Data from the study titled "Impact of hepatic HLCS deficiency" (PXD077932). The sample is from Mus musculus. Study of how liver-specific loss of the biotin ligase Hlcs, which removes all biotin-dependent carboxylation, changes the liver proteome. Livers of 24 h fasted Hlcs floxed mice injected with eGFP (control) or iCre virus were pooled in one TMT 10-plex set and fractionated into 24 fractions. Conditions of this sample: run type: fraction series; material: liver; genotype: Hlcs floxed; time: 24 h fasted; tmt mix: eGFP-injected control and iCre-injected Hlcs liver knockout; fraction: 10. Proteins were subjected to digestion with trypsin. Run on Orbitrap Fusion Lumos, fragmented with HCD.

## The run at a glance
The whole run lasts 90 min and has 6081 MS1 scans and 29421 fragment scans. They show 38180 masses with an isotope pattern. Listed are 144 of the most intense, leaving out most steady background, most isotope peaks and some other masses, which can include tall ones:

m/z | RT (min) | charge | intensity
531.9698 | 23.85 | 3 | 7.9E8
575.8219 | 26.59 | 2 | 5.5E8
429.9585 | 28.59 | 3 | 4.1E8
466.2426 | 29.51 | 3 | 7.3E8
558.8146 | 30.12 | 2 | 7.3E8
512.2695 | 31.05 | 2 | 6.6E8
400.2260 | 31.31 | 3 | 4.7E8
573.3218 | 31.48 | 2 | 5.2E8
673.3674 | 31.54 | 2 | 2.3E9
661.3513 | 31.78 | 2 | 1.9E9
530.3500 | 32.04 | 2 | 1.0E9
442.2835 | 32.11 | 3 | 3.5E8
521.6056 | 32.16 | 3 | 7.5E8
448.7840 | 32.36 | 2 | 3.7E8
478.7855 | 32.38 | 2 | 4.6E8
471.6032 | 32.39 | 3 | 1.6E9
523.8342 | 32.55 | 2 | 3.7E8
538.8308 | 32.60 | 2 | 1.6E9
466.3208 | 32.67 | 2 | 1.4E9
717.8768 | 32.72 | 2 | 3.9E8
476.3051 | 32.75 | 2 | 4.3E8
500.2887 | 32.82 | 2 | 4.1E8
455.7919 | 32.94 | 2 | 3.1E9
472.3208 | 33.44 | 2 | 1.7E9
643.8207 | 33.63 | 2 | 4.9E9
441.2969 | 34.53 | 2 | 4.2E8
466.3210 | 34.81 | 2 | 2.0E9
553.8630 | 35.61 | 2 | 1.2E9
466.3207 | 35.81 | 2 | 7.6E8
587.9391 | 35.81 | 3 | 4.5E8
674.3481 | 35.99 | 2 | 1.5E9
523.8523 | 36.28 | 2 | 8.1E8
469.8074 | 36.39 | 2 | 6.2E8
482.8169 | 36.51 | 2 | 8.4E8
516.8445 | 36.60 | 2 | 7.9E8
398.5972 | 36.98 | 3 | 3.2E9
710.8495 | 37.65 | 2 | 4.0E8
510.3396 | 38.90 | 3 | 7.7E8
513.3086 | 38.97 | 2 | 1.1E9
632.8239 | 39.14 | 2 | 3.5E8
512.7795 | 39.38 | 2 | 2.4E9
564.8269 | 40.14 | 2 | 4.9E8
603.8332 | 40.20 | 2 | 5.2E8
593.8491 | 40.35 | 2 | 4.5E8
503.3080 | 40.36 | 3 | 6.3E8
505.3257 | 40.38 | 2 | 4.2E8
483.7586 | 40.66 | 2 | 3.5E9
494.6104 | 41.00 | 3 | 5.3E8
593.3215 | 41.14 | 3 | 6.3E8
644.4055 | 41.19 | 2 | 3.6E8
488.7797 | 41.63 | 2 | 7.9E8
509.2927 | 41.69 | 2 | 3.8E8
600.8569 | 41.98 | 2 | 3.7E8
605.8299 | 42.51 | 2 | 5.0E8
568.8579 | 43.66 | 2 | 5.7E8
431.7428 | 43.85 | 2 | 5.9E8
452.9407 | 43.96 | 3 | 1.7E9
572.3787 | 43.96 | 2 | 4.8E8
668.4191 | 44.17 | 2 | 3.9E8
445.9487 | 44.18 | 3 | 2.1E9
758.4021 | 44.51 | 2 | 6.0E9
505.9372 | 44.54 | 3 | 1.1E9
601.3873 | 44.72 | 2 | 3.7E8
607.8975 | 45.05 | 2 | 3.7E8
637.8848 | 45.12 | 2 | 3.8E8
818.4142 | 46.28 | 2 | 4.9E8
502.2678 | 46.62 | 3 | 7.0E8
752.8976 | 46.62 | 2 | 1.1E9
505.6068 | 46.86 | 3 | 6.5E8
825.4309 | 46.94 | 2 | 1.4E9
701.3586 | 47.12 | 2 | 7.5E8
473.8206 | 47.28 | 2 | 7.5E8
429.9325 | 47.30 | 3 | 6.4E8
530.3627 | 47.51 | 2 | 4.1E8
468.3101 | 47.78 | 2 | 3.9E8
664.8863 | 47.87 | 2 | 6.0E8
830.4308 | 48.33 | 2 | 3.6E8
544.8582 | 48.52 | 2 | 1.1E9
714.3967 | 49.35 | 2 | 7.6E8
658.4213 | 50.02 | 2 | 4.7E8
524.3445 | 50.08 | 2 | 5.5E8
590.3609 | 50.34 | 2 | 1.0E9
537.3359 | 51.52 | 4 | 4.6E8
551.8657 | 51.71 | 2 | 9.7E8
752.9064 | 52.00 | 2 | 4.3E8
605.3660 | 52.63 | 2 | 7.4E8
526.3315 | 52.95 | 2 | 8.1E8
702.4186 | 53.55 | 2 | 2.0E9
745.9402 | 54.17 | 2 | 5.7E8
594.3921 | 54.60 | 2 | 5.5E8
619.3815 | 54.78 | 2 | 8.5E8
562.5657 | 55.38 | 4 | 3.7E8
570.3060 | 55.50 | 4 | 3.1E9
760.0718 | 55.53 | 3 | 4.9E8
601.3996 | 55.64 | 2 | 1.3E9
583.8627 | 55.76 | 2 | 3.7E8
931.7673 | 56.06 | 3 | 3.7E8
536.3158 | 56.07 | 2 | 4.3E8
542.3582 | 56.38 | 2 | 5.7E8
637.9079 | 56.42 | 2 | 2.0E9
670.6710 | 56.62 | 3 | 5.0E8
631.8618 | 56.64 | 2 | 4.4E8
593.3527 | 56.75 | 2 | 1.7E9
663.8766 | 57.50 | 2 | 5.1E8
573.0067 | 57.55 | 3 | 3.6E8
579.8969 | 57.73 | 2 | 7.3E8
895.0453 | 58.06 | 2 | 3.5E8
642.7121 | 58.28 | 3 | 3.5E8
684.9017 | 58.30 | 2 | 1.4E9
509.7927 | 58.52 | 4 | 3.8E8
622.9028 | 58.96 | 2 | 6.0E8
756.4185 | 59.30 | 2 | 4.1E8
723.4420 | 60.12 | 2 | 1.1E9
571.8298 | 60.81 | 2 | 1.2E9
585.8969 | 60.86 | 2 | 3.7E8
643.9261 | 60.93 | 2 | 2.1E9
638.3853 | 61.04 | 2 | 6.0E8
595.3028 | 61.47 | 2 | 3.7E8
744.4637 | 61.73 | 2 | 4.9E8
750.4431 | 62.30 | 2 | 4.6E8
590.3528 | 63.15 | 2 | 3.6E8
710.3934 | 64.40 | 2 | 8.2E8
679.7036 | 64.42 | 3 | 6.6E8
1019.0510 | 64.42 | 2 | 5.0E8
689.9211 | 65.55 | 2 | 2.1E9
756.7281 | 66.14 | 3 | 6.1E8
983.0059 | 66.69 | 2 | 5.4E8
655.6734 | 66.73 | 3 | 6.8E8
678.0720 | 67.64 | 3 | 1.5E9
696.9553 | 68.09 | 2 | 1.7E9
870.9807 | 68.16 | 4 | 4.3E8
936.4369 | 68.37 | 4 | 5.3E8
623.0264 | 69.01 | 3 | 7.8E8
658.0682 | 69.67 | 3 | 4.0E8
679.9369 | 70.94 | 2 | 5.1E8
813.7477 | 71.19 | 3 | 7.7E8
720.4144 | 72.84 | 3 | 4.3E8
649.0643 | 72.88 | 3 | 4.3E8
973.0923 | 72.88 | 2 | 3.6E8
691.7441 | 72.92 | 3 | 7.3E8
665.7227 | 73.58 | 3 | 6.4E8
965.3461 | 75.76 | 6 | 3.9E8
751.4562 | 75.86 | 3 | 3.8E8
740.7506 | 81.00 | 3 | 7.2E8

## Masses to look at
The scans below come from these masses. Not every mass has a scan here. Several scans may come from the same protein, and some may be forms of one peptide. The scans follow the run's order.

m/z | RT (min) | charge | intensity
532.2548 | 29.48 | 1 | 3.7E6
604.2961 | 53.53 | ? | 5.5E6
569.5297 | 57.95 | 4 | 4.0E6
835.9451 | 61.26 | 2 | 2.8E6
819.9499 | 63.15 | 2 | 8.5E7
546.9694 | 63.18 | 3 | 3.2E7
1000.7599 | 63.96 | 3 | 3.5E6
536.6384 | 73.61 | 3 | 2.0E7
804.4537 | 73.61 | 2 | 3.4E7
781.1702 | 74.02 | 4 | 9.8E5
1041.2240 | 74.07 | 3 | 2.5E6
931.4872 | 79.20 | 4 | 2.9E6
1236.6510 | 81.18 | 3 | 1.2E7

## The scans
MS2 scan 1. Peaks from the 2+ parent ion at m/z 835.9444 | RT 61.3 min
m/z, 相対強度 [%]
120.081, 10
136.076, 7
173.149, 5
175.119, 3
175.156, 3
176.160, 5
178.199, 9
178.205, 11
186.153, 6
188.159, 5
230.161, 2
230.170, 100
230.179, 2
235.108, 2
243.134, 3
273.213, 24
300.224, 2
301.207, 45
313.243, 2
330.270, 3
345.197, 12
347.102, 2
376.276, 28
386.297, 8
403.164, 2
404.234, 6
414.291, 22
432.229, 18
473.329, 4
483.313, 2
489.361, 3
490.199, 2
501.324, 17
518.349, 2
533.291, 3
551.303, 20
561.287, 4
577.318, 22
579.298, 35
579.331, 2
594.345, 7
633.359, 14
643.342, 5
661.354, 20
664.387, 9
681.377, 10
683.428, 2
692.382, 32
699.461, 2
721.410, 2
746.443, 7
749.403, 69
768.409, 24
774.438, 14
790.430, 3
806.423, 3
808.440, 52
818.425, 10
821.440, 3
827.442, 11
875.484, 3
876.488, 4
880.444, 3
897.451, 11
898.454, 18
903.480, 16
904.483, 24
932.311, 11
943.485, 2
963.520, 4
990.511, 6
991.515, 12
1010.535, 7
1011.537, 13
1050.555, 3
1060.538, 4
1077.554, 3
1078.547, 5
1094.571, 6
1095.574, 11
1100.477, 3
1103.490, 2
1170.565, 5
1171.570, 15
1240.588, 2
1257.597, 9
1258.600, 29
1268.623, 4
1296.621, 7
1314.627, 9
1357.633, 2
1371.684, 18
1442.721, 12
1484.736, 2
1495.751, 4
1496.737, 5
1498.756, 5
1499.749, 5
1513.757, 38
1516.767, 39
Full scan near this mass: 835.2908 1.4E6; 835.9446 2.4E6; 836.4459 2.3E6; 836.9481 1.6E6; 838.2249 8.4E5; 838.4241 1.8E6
Match: [+229.1629]-ALSC[+57.0215]LESSW[+31.9898]K[+229.1629]
Probability correct: 90%
Next best: -
Source protein: Murinoglobulin-1 (Mug1, P28665) (or a close relative)
Annotation: 230.170 cleaved tag; 273.213 a1; 301.207 b1; 376.276 y1; 386.297 a2; 403.164 int. C[+57.0215]LE; 414.291 b2; 473.329 a3; 483.313 b3-H2O; 490.199 int. SC[+57.0215]LE; 501.324 b3; 577.318 y2-NH3; 594.345 y2; 633.359 a4; 643.342 b4-H2O; 661.354 b4; 681.377 y3; 746.443 a5; 768.409 y4; 774.438 b5; 875.484 a6; 897.451 y5; 903.480 b6; 990.511 b7; 1010.535 y6; 1077.554 b8; 1170.565 y7; 1257.597 y8

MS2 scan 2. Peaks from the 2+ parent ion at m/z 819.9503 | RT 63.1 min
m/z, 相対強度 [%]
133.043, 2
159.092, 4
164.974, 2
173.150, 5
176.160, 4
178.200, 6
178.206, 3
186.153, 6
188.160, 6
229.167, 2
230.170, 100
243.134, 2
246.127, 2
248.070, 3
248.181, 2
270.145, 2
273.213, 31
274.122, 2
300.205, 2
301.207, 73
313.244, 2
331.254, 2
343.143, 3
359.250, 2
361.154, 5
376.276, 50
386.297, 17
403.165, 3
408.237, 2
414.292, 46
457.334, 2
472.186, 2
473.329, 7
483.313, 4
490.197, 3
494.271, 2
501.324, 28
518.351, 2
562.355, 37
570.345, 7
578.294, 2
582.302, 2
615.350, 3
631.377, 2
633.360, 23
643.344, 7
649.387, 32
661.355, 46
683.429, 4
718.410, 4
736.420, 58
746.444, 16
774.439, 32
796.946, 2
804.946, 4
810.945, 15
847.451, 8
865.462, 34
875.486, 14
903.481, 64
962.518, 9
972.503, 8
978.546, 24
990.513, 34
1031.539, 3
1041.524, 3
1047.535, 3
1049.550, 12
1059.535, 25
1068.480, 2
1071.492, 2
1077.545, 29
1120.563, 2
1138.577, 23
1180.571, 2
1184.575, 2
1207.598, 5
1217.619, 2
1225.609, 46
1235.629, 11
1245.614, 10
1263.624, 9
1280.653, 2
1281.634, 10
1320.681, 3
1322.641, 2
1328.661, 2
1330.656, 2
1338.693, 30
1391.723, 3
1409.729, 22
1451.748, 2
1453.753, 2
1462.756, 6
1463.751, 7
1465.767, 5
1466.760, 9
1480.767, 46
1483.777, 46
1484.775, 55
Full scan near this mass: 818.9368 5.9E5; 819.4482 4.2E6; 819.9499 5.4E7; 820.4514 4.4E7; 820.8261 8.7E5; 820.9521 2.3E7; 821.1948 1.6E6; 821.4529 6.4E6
Compared with scan 1, the neutral mass is about 31.99 Da lighter. Shared peaks include scan 1's b2, b3, b4, b5, b6, b7, b8 and y1. Moved by the same mass: scan 1's y2 to 562.355, y3 to 649.387, y4 to 736.420, y5 to 865.462, y6 to 978.546.
Match: [+229.1629]-ALSC[+57.0215]LESSWK[+229.1629]
Probability correct: 99%
Next best: -
Source protein: Murinoglobulin-1 (Mug1, P28665) (or a close relative)
Annotation: 133.043 imm C(cam); 159.092 imm W; 230.170 cleaved tag; 243.134 int. LE; 246.127 int. C[+57.0215]L-CO; 248.070 int. SC[+57.0215]; 273.213 a1; 274.122 int. C[+57.0215]L; 301.207 b1; 343.143 int. LSC[+57.0215]-H2O; 359.250 y1-NH3; 361.154 int. LSC[+57.0215]; 376.276 y1; 386.297 a2; 403.165 int. C[+57.0215]LE; 414.292 b2; 473.329 a3; 483.313 b3-H2O; 490.197 int. SC[+57.0215]LE; 501.324 b3; 562.355 y2; 631.377 y3-H2O; 633.360 a4; 643.344 b4-H2O; 649.387 y3; 661.355 b4; 718.410 y4-H2O; 736.420 y4; 746.444 a5; 774.439 b5; 810.945 parent-H2O 2+; 847.451 y5-H2O; 865.462 y5; 875.486 a6; 903.481 b6; 962.518 a7; 972.503 b7-H2O; 978.546 y6; 990.513 b7; 1049.550 a8; 1059.535 b8-H2O; 1077.545 b8; 1120.563 y7-H2O; 1138.577 y7; 1207.598 y8-H2O; 1225.609 y8; 1235.629 a9; 1245.614 b9-H2O; 1263.624 b9; 1320.681 y9-H2O; 1338.693 y9

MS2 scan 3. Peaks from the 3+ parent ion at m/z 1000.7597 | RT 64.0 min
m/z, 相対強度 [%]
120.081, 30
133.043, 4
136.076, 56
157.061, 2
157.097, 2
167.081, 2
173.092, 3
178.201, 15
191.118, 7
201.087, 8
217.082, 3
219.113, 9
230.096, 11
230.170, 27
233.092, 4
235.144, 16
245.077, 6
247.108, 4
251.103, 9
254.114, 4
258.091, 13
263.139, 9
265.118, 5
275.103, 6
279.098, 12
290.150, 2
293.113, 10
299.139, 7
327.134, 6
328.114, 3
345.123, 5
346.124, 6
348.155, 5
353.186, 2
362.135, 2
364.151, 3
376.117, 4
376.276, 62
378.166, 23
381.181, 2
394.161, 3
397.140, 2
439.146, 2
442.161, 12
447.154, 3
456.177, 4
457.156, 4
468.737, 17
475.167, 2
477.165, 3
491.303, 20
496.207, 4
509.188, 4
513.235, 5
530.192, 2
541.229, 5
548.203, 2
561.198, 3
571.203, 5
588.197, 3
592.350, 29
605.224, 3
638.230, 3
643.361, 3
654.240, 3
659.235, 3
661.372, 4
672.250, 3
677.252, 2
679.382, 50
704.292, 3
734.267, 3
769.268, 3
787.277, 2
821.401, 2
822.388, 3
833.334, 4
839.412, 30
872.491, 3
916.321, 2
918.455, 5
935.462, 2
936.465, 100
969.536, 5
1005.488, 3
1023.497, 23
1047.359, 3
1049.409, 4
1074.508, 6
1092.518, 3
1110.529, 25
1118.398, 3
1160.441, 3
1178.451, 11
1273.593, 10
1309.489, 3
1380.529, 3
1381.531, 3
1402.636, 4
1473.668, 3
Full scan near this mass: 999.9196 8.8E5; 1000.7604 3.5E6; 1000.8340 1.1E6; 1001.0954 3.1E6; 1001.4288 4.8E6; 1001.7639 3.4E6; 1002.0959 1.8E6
Match: VYDYYETDEMAFAEYSSPC[+57.0215]STDK[+229.1629]
Probability correct: 99%
Next best: -
Source protein: Murinoglobulin-1 (Mug1, P28665)
Annotation: 120.081 imm F; 133.043 imm C(cam); 136.076 imm Y; 173.092 int. AE-CO; 191.118 int. AF-CO; 201.087 int. AE; 217.082 int. TD; 219.113 int. AF; 230.096 int. PC[+57.0215]-CO; 230.170 cleaved tag; 233.092 int. YS-H2O; 235.144 a2; 245.077 int. DE; 251.103 int. YS; 258.091 int. PC[+57.0215]; 263.139 b2; 265.118 int. YE-CO; 275.103 int. YE-H2O; 279.098 int. YD; 290.150 int. AFA; 293.113 int. YE; 299.139 int. YY-CO; 327.134 int. YY; 328.114 int. ETD-H2O; 345.123 int. SPC[+57.0215]; 346.124 int. ETD; 348.155 int. FAE; 364.151 int. AEY; 376.117 int. DEM; 376.276 y1; 378.166 b3; 394.161 int. YET; 442.161 int. YDY; 447.154 int. DEMA; 456.177 int. YYE; 468.737 y6 2+; 475.167 int. ETDE; 477.165 int. TDEM; 491.303 y2; 509.188 int. YETD; 513.235 a4; 541.229 b4; 561.198 int. PC[+57.0215]STD; 571.203 int. DYYE; 592.350 y3; 605.224 int. YDYY; 661.372 y4-H2O; 679.382 y4; 704.292 b5; 821.401 y5-H2O; 822.388 y5-NH3; 833.334 b6; 839.412 y5; 918.455 y6-H2O; 936.465 y6; 1005.488 y7-H2O; 1023.497 y7; 1049.409 b8; 1092.518 y8-H2O; 1110.529 y8; 1160.441 b9-H2O; 1178.451 b9; 1273.593 y9; 1309.489 b10; 1380.529 b11; 1381.531 b11 isotope; 1402.636 y10; 1473.668 y11

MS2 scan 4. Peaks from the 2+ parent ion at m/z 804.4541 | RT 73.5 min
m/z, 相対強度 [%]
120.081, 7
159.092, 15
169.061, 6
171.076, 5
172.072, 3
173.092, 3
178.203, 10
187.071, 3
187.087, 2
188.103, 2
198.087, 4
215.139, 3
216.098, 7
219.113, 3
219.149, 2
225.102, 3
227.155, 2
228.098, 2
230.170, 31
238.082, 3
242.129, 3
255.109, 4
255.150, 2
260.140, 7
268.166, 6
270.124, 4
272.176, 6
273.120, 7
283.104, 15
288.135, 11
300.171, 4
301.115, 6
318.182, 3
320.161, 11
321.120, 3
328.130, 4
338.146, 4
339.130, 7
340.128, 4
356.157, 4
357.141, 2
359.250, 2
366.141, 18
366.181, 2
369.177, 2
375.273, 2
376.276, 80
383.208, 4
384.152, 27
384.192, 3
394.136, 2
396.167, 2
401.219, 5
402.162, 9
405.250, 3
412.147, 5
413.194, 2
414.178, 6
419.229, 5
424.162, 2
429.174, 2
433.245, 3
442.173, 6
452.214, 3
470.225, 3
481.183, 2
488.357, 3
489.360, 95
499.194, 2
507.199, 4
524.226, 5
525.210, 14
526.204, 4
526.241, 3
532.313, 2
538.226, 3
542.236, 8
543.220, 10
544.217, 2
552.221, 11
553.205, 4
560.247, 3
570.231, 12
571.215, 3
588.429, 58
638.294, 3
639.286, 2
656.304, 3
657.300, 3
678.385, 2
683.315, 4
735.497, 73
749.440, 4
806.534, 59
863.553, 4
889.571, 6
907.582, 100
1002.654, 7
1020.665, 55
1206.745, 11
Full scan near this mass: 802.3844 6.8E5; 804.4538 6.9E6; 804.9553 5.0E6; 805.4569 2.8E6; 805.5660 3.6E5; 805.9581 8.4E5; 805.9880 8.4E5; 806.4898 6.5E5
Match: EGNTWLTAFVLK[+229.1629]
Probability correct: 99%
Next best: -
Source protein: Murinoglobulin-1 (Mug1, P28665) (or a close relative)
Annotation: 120.081 imm F; 159.092 imm W; 169.061 b2-H2O; 172.072 int. GN; 173.092 int. TA; 187.071 b2; 188.103 int. NT-CO; 198.087 int. NT-H2O; 215.139 int. LT; 216.098 int. NT; 219.113 int. AF; 230.170 cleaved tag; 260.140 int. TW-CO; 270.124 int. TW-H2O; 272.176 int. WL-CO; 273.120 a3; 283.104 b3-H2O; 288.135 int. TW; 300.171 int. WL; 301.115 b3; 318.182 int. AFV; 320.161 int. TAF; 359.250 y1-NH3; 376.276 y1; 383.208 int. TWL-H2O; 384.152 b4-H2O; 401.219 int. TWL; 402.162 b4; 419.229 int. TAFV; 433.245 int. LTAF; 489.360 y2; 570.231 b5-H2O; 571.215 b5-NH3; 588.429 y3; 683.315 b6-H2O; 735.497 y4; 806.534 y5; 889.571 y6-H2O; 907.582 y6; 1002.654 y7-H2O; 1020.665 y7; 1206.745 y8

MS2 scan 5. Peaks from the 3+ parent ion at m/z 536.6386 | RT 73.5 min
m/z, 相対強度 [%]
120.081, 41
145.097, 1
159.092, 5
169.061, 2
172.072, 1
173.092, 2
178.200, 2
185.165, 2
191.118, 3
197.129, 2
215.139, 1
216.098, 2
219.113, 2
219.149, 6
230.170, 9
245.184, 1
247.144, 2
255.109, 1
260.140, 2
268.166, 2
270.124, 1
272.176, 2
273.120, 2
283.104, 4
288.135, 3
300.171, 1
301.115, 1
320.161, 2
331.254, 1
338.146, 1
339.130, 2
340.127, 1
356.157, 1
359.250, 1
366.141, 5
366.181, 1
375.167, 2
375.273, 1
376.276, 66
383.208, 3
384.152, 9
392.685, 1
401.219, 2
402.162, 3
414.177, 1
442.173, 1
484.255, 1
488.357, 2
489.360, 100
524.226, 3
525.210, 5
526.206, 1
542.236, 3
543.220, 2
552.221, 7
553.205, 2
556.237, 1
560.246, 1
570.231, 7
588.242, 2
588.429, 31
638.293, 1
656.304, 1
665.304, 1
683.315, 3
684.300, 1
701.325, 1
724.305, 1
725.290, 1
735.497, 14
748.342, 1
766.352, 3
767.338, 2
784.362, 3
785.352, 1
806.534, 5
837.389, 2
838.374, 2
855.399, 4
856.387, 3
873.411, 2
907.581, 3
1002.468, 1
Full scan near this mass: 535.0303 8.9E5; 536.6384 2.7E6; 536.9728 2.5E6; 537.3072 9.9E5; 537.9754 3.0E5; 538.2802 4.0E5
Same neutral mass as scan 4, in a different charge state and at about the same time. The peaks in common include scan 4's b3, b4, y1, y2, y3, y4, y5 and y6.
Match: EGNTWLTAFVLK[+229.1629]
Probability correct: 99%
Next best: -
Source protein: Murinoglobulin-1 (Mug1, P28665) (or a close relative)
Annotation: 120.081 imm F; 145.097 int. TA-CO; 159.092 imm W; 169.061 b2-H2O; 172.072 int. GN; 173.092 int. TA; 191.118 int. AF-CO; 197.129 int. LT-H2O; 215.139 int. LT; 216.098 int. NT; 219.113 int. AF; 219.149 int. FV-CO; 230.170 cleaved tag; 245.184 y2 2+; 247.144 int. FV; 260.140 int. TW-CO; 270.124 int. TW-H2O; 272.176 int. WL-CO; 273.120 a3; 283.104 b3-H2O; 288.135 int. TW; 300.171 int. WL; 301.115 b3; 320.161 int. TAF; 359.250 y1-NH3; 376.276 y1; 383.208 int. TWL-H2O; 384.152 b4-H2O; 401.219 int. TWL; 402.162 b4; 489.360 y2; 560.246 a5; 570.231 b5-H2O; 588.242 b5; 588.429 y3; 683.315 b6-H2O; 684.300 b6-NH3; 701.325 b6; 735.497 y4; 784.362 b7-H2O; 785.352 b7-NH3; 806.534 y5; 855.399 b8-H2O; 856.387 b8-NH3; 873.411 b8; 907.581 y6; 1002.468 b9-H2O

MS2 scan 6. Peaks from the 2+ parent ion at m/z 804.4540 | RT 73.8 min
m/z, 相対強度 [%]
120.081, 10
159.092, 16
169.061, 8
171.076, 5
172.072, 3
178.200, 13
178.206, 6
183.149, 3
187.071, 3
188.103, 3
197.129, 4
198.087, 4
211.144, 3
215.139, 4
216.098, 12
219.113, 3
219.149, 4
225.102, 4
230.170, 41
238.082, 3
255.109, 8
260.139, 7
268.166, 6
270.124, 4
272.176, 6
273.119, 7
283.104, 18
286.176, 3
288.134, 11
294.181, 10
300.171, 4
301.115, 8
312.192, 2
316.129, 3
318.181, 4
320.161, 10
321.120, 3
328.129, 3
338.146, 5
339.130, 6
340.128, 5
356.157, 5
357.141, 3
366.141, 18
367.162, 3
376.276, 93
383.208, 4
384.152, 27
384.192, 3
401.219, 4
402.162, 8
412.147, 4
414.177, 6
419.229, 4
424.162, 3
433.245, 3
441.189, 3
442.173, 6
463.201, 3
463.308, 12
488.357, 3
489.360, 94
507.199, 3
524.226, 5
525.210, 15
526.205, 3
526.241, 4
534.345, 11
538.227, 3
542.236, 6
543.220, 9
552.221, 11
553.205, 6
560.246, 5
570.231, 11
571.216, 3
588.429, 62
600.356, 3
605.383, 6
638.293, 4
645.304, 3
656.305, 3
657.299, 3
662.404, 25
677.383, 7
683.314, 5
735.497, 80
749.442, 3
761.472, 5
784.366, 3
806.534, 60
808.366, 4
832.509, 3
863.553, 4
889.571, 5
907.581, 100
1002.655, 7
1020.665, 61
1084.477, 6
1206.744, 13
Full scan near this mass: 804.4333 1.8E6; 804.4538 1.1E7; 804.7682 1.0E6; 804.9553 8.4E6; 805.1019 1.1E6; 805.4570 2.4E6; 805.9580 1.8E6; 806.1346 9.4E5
The same precursor as scan 4 and at about the same time. Shared peaks include that scan's y1, y2, y3, y4, y5, y6, y7 and y8.
Match: EGNTWLTAFVLK[+229.1629]
Probability correct: 99%
Next best: -
Source protein: Murinoglobulin-1 (Mug1, P28665) (or a close relative)
Annotation: 120.081 imm F; 159.092 imm W; 169.061 b2-H2O; 172.072 int. GN; 187.071 b2; 188.103 int. NT-CO; 197.129 int. LT-H2O; 198.087 int. NT-H2O; 215.139 int. LT; 216.098 int. NT; 219.113 int. AF; 230.170 cleaved tag; 260.139 int. TW-CO; 268.166 int. LTA-H2O; 270.124 int. TW-H2O; 272.176 int. WL-CO; 273.119 a3; 283.104 b3-H2O; 286.176 int. LTA; 288.134 int. TW; 300.171 int. WL; 301.115 b3; 318.181 int. AFV; 320.161 int. TAF; 376.276 y1; 383.208 int. TWL-H2O; 384.152 b4-H2O; 401.219 int. TWL; 402.162 b4; 419.229 int. TAFV; 433.245 int. LTAF; 489.360 y2; 570.231 b5-H2O; 571.216 b5-NH3; 588.429 y3; 683.314 b6-H2O; 735.497 y4; 784.366 b7-H2O; 806.534 y5; 889.571 y6-H2O; 907.581 y6; 1002.655 y7-H2O; 1020.665 y7; 1206.744 y8

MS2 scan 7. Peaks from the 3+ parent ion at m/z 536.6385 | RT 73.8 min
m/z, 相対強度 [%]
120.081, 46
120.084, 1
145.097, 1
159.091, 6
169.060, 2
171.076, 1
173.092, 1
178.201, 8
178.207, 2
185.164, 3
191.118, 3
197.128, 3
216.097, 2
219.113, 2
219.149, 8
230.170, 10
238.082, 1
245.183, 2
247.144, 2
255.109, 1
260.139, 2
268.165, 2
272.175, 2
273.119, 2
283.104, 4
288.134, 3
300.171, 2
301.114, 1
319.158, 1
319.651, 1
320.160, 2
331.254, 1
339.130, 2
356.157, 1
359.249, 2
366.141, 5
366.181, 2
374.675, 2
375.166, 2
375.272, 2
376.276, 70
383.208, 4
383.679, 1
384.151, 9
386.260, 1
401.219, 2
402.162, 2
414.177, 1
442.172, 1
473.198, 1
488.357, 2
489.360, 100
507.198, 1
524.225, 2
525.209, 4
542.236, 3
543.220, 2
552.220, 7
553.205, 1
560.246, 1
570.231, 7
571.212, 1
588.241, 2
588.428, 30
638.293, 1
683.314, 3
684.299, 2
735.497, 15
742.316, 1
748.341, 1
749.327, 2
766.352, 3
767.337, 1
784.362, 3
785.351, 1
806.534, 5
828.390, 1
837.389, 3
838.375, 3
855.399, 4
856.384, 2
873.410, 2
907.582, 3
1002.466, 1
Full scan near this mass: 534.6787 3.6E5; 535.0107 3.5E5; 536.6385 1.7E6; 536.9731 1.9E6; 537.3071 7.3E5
Same neutral mass as scan 4, at another charge and at about the same time. Shared peaks include scan 4's b3, b4, y1, y2, y3, y4, y5 and y6.
Match: EGNTWLTAFVLK[+229.1629]
Probability correct: 99%
Next best: -
Source protein: Murinoglobulin-1 (Mug1, P28665) (or a close relative)
Annotation: 120.081 imm F; 145.097 int. TA-CO; 159.091 imm W; 169.060 b2-H2O; 173.092 int. TA; 191.118 int. AF-CO; 216.097 int. NT; 219.113 int. AF; 219.149 int. FV-CO; 230.170 cleaved tag; 245.183 y2 2+; 247.144 int. FV; 260.139 int. TW-CO; 272.175 int. WL-CO; 273.119 a3; 283.104 b3-H2O; 288.134 int. TW; 300.171 int. WL; 301.114 b3; 320.160 int. TAF; 359.249 y1-NH3; 376.276 y1; 383.208 int. TWL-H2O; 384.151 b4-H2O; 401.219 int. TWL; 402.162 b4; 489.360 y2; 560.246 a5; 570.231 b5-H2O; 571.212 b5-NH3; 588.241 b5; 588.428 y3; 683.314 b6-H2O; 684.299 b6-NH3; 735.497 y4; 784.362 b7-H2O; 785.351 b7-NH3; 806.534 y5; 855.399 b8-H2O; 856.384 b8-NH3; 873.410 b8; 907.582 y6; 1002.466 b9-H2O

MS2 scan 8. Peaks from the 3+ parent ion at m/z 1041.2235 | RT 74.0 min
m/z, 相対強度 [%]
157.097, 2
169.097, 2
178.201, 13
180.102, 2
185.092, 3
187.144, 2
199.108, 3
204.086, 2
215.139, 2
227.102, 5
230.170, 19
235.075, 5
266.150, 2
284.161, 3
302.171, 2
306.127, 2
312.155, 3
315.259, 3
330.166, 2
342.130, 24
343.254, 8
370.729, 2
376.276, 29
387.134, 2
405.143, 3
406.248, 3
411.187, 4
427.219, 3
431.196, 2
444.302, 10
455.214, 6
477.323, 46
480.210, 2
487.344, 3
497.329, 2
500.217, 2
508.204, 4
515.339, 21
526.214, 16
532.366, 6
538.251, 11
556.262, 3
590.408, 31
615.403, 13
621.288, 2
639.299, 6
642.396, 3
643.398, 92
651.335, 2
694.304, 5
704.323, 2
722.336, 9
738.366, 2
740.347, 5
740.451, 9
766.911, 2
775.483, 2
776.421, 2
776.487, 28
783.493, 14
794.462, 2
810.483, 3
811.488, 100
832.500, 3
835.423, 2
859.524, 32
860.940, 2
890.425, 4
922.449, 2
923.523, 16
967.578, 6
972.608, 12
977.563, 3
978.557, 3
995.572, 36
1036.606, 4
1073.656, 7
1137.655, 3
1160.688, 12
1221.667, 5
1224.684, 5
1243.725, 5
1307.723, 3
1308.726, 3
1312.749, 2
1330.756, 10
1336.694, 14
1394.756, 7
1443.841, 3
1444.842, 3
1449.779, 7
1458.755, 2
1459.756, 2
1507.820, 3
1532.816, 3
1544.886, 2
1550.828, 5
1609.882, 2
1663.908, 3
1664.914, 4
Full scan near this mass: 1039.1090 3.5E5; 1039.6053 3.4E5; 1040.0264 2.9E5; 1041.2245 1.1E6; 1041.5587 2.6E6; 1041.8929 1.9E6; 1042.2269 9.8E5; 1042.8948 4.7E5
Match: [+229.1629]-LTAQPAPSPEDLTLSM[+15.9949]STIM[+15.9949]WLTK[+229.1629]
Probability correct: 99%
Next best: -
Source protein: Murinoglobulin-1 (Mug1, P28665)
Annotation: 157.097 int. PS-CO; 169.097 int. PA; 185.092 int. PS; 187.144 int. LT-CO; 199.108 int. PE-CO; 215.139 int. LT; 227.102 int. PE; 230.170 cleaved tag; 235.075 int. SM[+15.9949]; 266.150 int. PAP; 284.161 int. TLS-H2O; 302.171 int. TLS; 312.155 int. DLT-H2O; 315.259 a1; 330.166 int. DLT; 342.130 int. PED; 343.254 b1; 376.276 y1; 411.187 int. PSPE; 444.302 b2; 455.214 int. PEDL; 477.323 y2; 487.344 a3; 497.329 b3-H2O; 515.339 b3; 526.214 int. PSPED; 556.262 int. PEDLT; 590.408 y3; 615.403 a4; 639.299 int. PSPEDL; 643.398 b4; 740.451 b5; 776.487 y4; 783.493 a6; 794.462 b6-NH3; 811.488 b6; 859.524 y5-CH4SO; 923.523 y5; 967.578 a8; 972.608 y6-CH4SO; 977.563 b8-H2O; 995.572 b8; 1036.606 y6; 1073.656 y7-CH4SO; 1137.655 y7; 1160.688 y8-CH4SO; 1221.667 b10; 1224.684 y8; 1307.723 y9-CH4SO; 1308.726 y9-CH4SO isotope; 1336.694 b11; 1394.756 y10-CH4SO; 1449.779 b12; 1458.755 y10; 1459.756 y10 isotope; 1532.816 b13-H2O; 1550.828 b13; 1663.908 b14; 1664.914 b14 isotope

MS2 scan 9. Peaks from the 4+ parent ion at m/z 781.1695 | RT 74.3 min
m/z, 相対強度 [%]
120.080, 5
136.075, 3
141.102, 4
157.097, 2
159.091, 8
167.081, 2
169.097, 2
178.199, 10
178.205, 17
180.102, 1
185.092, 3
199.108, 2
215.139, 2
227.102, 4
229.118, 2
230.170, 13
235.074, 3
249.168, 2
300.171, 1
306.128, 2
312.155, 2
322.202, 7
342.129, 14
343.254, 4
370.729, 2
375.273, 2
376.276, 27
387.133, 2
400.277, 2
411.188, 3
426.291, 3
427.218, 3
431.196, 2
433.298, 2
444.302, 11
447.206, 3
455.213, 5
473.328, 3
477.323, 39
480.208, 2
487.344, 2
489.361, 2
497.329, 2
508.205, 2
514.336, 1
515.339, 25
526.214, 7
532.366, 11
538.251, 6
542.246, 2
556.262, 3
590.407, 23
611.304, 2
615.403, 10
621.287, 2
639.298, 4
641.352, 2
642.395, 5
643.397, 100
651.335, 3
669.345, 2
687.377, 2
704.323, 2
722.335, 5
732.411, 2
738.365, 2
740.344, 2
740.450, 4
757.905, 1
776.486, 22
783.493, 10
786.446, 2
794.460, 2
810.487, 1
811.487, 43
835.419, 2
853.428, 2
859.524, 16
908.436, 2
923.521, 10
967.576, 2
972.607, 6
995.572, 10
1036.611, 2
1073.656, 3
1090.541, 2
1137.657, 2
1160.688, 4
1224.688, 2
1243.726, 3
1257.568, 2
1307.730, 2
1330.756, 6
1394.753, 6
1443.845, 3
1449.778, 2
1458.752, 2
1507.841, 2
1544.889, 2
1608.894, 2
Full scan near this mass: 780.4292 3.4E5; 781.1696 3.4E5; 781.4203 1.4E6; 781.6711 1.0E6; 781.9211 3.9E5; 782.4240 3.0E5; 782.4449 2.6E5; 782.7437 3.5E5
The same neutral mass as scan 8, at another charge and at about the same time. Shared peaks include that scan's y2, y3, y4, y5, y6, y7, y8 and y10.
Match: [+229.1629]-LTAQPAPSPEDLTLSM[+15.9949]STIM[+15.9949]WLTK[+229.1629]
Probability correct: 99%
Next best: -
Source protein: Murinoglobulin-1 (Mug1, P28665)
Annotation: 141.102 int. PA-CO; 157.097 int. PS-CO; 159.091 imm W; 167.081 int. PS-H2O; 169.097 int. PA; 185.092 int. PS; 199.108 int. PE-CO; 215.139 int. LT; 227.102 int. PE; 229.118 int. DL; 230.170 cleaved tag; 235.074 int. SM[+15.9949]; 300.171 int. WL; 342.129 int. PED; 343.254 b1; 376.276 y1; 411.188 int. PSPE; 426.291 b2-H2O; 444.302 b2; 447.206 int. IM[+15.9949]W; 455.213 int. PEDL; 477.323 y2; 487.344 a3; 497.329 b3-H2O; 515.339 b3; 526.214 int. PSPED; 556.262 int. PEDLT; 590.407 y3; 615.403 a4; 639.298 int. PSPEDL; 643.397 b4; 669.345 int. PEDLTL; 740.450 b5; 776.486 y4; 783.493 a6; 794.460 b6-NH3; 811.487 b6; 859.524 y5-CH4SO; 923.521 y5; 967.576 a8; 972.607 y6-CH4SO; 995.572 b8; 1036.611 y6; 1073.656 y7-CH4SO; 1137.657 y7; 1160.688 y8-CH4SO; 1224.688 y8; 1307.730 y9-CH4SO; 1394.753 y10-CH4SO; 1449.778 b12; 1458.752 y10; 1507.841 y11-CH4SO; 1608.894 y12-CH4SO

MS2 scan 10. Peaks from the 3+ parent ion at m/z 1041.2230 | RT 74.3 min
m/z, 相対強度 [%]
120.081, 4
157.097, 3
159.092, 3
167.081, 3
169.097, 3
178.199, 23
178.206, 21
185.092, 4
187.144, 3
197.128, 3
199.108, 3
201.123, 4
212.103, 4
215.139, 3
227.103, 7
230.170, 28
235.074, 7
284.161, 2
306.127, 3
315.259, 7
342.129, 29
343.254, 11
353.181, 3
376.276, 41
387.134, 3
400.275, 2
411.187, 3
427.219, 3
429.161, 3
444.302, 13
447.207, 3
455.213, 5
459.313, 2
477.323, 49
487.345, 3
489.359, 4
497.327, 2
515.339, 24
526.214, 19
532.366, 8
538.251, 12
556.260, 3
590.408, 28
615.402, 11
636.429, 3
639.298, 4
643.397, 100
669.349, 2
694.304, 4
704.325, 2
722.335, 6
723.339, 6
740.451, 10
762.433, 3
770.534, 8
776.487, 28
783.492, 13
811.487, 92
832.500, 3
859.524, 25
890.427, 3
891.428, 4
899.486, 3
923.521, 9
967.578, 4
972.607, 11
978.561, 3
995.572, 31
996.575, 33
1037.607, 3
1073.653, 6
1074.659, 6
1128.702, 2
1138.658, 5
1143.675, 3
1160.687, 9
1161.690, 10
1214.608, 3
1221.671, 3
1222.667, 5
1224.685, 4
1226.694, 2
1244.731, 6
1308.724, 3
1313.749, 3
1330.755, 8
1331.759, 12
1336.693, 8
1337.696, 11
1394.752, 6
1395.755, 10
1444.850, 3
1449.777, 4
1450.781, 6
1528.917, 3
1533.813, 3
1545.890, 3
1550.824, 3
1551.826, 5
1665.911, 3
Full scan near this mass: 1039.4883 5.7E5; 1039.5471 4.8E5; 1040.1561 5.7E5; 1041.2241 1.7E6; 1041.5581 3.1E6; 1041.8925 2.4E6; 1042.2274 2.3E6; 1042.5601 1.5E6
The same precursor as scan 8 and at about the same time. The peaks in common include scan 8's b12, b13, y1, y2, y3, y4, y5 and y8.
Match: [+229.1629]-LTAQPAPSPEDLTLSM[+15.9949]STIM[+15.9949]WLTK[+229.1629]
Probability correct: 99%
Next best: -
Source protein: Murinoglobulin-1 (Mug1, P28665)
Annotation: 157.097 int. PS-CO; 159.092 imm W; 167.081 int. PS-H2O; 169.097 int. PA; 185.092 int. PS; 187.144 int. LT-CO; 197.128 int. LT-H2O; 199.108 int. PE-CO; 201.123 int. LS; 215.139 int. LT; 227.103 int. PE; 230.170 cleaved tag; 235.074 int. SM[+15.9949]; 315.259 a1; 342.129 int. PED; 343.254 b1; 353.181 int. PAPS; 376.276 y1; 411.187 int. PSPE; 429.161 int. SPED; 444.302 b2; 447.207 int. IM[+15.9949]W; 455.213 int. PEDL; 459.313 y2-H2O; 477.323 y2; 487.345 a3; 497.327 b3-H2O; 515.339 b3; 526.214 int. PSPED; 556.260 int. PEDLT; 590.408 y3; 615.402 a4; 639.298 int. PSPEDL; 643.397 b4; 669.349 int. PEDLTL; 740.451 b5; 776.487 y4; 783.492 a6; 811.487 b6; 859.524 y5-CH4SO; 923.521 y5; 967.578 a8; 972.607 y6-CH4SO; 995.572 b8; 996.575 b8 isotope; 1073.653 y7-CH4SO; 1074.659 y7-CH4SO isotope; 1160.687 y8-CH4SO; 1161.690 y8-CH4SO isotope; 1221.671 b10; 1224.685 y8; 1336.693 b11; 1337.696 b11 isotope; 1394.752 y10-CH4SO; 1449.777 b12; 1450.781 b12 isotope; 1533.813 b13-NH3; 1550.824 b13; 1551.826 b13 isotope

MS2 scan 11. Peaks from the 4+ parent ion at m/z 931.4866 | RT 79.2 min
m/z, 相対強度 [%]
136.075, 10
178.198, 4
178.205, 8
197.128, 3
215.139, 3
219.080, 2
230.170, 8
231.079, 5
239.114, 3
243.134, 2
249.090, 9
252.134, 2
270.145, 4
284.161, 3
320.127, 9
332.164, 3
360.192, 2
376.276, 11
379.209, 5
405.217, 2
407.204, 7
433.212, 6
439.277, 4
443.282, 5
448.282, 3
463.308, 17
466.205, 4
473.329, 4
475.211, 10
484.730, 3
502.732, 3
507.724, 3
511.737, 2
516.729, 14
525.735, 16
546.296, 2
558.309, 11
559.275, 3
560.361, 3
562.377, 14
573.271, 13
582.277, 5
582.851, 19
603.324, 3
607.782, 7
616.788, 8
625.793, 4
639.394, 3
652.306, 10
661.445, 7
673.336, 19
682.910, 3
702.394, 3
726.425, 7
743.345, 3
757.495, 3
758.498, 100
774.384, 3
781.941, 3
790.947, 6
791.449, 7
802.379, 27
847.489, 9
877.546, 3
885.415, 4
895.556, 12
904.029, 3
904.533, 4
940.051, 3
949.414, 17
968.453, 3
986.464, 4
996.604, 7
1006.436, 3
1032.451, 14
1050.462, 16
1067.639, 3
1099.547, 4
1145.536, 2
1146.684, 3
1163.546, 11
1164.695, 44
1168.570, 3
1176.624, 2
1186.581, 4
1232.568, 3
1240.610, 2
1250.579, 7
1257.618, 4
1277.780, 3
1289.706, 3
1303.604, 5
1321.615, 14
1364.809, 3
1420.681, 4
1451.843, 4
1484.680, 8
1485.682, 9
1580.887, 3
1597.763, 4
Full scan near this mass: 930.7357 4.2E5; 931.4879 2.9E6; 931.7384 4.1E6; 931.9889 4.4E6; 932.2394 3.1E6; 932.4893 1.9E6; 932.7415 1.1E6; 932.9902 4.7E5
Match: [+229.1629]-GGVDDEM[+15.9949]TLSAYITM[+15.9949]ALLESSLPATHPVVSK[+229.1629]
Probability correct: 99%
Next best: -
Source protein: Murinoglobulin-1 (Mug1, P28665)
Annotation: 136.075 imm Y; 197.128 int. PV; 215.139 int. TL; 219.080 int. M[+15.9949]A; 230.170 cleaved tag; 231.079 int. M[+15.9949]T-H2O; 239.114 int. TH; 243.134 int. LE; 249.090 int. M[+15.9949]T; 252.134 int. PAT-H2O; 270.145 int. PAT; 320.127 int. TM[+15.9949]A; 332.164 int. M[+15.9949]AL; 376.276 y1; 407.204 int. PATH; 433.212 int. ITM[+15.9949]A; 439.277 y6-H2O 2+; 443.282 b3; 448.282 y6 2+; 463.308 y2; 558.309 b4; 562.377 y3; 582.851 y9 2+; 603.324 int. PATHPV; 639.394 y10 2+; 661.445 y4; 673.336 b5; 682.910 y11 2+; 726.425 y12 2+; 758.498 y5; 774.384 a6; 781.941 y13-H2O 2+; 790.947 y13 2+; 791.449 y13 2+ isotope; 802.379 b6; 847.489 y14 2+; 877.546 y6-H2O; 885.415 b7-CH4SO; 895.556 y6; 904.029 y15 2+; 904.533 y15 2+ isotope; 949.414 b7; 986.464 b8-CH4SO; 996.604 y7; 1032.451 b8-H2O; 1050.462 b8; 1067.639 y8; 1099.547 b9-CH4SO; 1145.536 b9-H2O; 1146.684 y9-H2O; 1163.546 b9; 1164.695 y9; 1186.581 b10-CH4SO; 1232.568 b10-H2O; 1250.579 b10; 1257.618 b11-CH4SO; 1277.780 y10; 1303.604 b11-H2O; 1321.615 b11; 1364.809 y11; 1420.681 b12-CH4SO; 1451.843 y12; 1484.680 b12; 1485.682 b12 isotope; 1580.887 y13; 1597.763 b13

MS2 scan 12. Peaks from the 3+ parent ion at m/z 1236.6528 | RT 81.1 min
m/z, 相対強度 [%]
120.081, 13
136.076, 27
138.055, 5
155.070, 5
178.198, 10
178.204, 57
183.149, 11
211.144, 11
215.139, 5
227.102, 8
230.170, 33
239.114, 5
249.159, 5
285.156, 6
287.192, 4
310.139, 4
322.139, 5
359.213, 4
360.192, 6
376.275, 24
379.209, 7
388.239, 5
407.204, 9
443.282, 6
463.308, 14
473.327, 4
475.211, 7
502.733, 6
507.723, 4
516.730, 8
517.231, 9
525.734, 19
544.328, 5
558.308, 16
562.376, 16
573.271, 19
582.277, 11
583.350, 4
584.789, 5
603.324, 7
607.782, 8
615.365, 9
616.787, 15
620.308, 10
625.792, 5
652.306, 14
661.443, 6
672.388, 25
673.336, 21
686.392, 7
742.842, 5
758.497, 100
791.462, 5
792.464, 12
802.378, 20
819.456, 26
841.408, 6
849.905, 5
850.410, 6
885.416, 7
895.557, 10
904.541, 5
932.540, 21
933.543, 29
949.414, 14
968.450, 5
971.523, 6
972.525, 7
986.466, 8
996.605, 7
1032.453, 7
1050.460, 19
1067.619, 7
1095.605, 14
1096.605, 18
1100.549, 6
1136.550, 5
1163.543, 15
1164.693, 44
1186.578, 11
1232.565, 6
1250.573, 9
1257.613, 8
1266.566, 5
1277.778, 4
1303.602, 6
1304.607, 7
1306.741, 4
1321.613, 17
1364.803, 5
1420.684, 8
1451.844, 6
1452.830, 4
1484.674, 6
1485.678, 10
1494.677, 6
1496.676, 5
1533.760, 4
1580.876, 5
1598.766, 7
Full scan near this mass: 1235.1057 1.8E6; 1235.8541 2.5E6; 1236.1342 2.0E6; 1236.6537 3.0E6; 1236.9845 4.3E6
Match: [+229.1629]-GGVDDEM[+15.9949]TLSAYITMALLESSLPATHPVVSK[+229.1629] at M+1
Probability correct: 99%
Next best: -
Source protein: Murinoglobulin-1 (Mug1, P28665)
Annotation: 136.076 imm Y; 230.170 cleaved tag; 287.192 b1; 322.139 int. SAY; 376.275 y1; 407.204 int. PATH; 443.282 b3; 463.308 y2; 558.308 b4; 562.376 y3; 603.324 int. PATHPV; 661.443 y4; 673.336 b5; 758.497 y5; 802.378 b6; 885.416 b7-CH4SO; 895.557 y6; 949.414 b7; 986.466 b8-CH4SO; 996.605 y7; 1032.453 b8-H2O; 1050.460 b8; 1163.543 b9; 1164.693 y9; 1186.578 b10-CH4SO; 1232.565 b10-H2O; 1250.573 b10; 1257.613 b11-CH4SO; 1277.778 y10; 1303.602 b11-H2O; 1304.607 b11-H2O isotope; 1321.613 b11; 1364.803 y11; 1420.684 b12-CH4SO; 1451.844 y12; 1484.674 b12; 1485.678 b12 isotope; 1533.760 b13-CH4SO; 1580.876 y13

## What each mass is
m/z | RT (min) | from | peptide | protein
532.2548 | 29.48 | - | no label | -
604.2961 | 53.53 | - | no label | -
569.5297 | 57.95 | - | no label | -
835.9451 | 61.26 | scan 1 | [+229.1629]-ALSC[+57.0215]LESSW[+31.9898]K[+229.1629] | Mug1 (or a close relative)
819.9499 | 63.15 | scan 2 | [+229.1629]-ALSC[+57.0215]LESSWK[+229.1629] | Mug1 (or a close relative)
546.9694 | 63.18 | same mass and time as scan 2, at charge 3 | [+229.1629]-ALSC[+57.0215]LESSWK[+229.1629] | Mug1 (or a close relative)
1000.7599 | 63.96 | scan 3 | VYDYYETDEMAFAEYSSPC[+57.0215]STDK[+229.1629] | Mug1
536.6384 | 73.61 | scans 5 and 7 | EGNTWLTAFVLK[+229.1629] | Mug1 (or a close relative)
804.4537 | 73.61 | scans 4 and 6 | EGNTWLTAFVLK[+229.1629] | Mug1 (or a close relative)
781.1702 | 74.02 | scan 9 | [+229.1629]-LTAQPAPSPEDLTLSM[+15.9949]STIM[+15.9949]WLTK[+229.1629] | Mug1
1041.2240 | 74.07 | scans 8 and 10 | [+229.1629]-LTAQPAPSPEDLTLSM[+15.9949]STIM[+15.9949]WLTK[+229.1629] | Mug1
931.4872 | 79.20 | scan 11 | [+229.1629]-GGVDDEM[+15.9949]TLSAYITM[+15.9949]ALLESSLPATHPVVSK[+229.1629] | Mug1
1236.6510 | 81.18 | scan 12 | [+229.1629]-GGVDDEM[+15.9949]TLSAYITMALLESSLPATHPVVSK[+229.1629] at M+1 | Mug1

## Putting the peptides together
- Scans 1, 2, 3, 4, 5, 6, 7, 8, 9, 10, 11 and 12: 5 peptides of Murinoglobulin-1 (Mug1, P28665). These scans cover residues 1038-1049, 1095-1135, 1219-1242 and 1451-1473 of its 1476 residues. 2 of the peptides could also come from a close relative.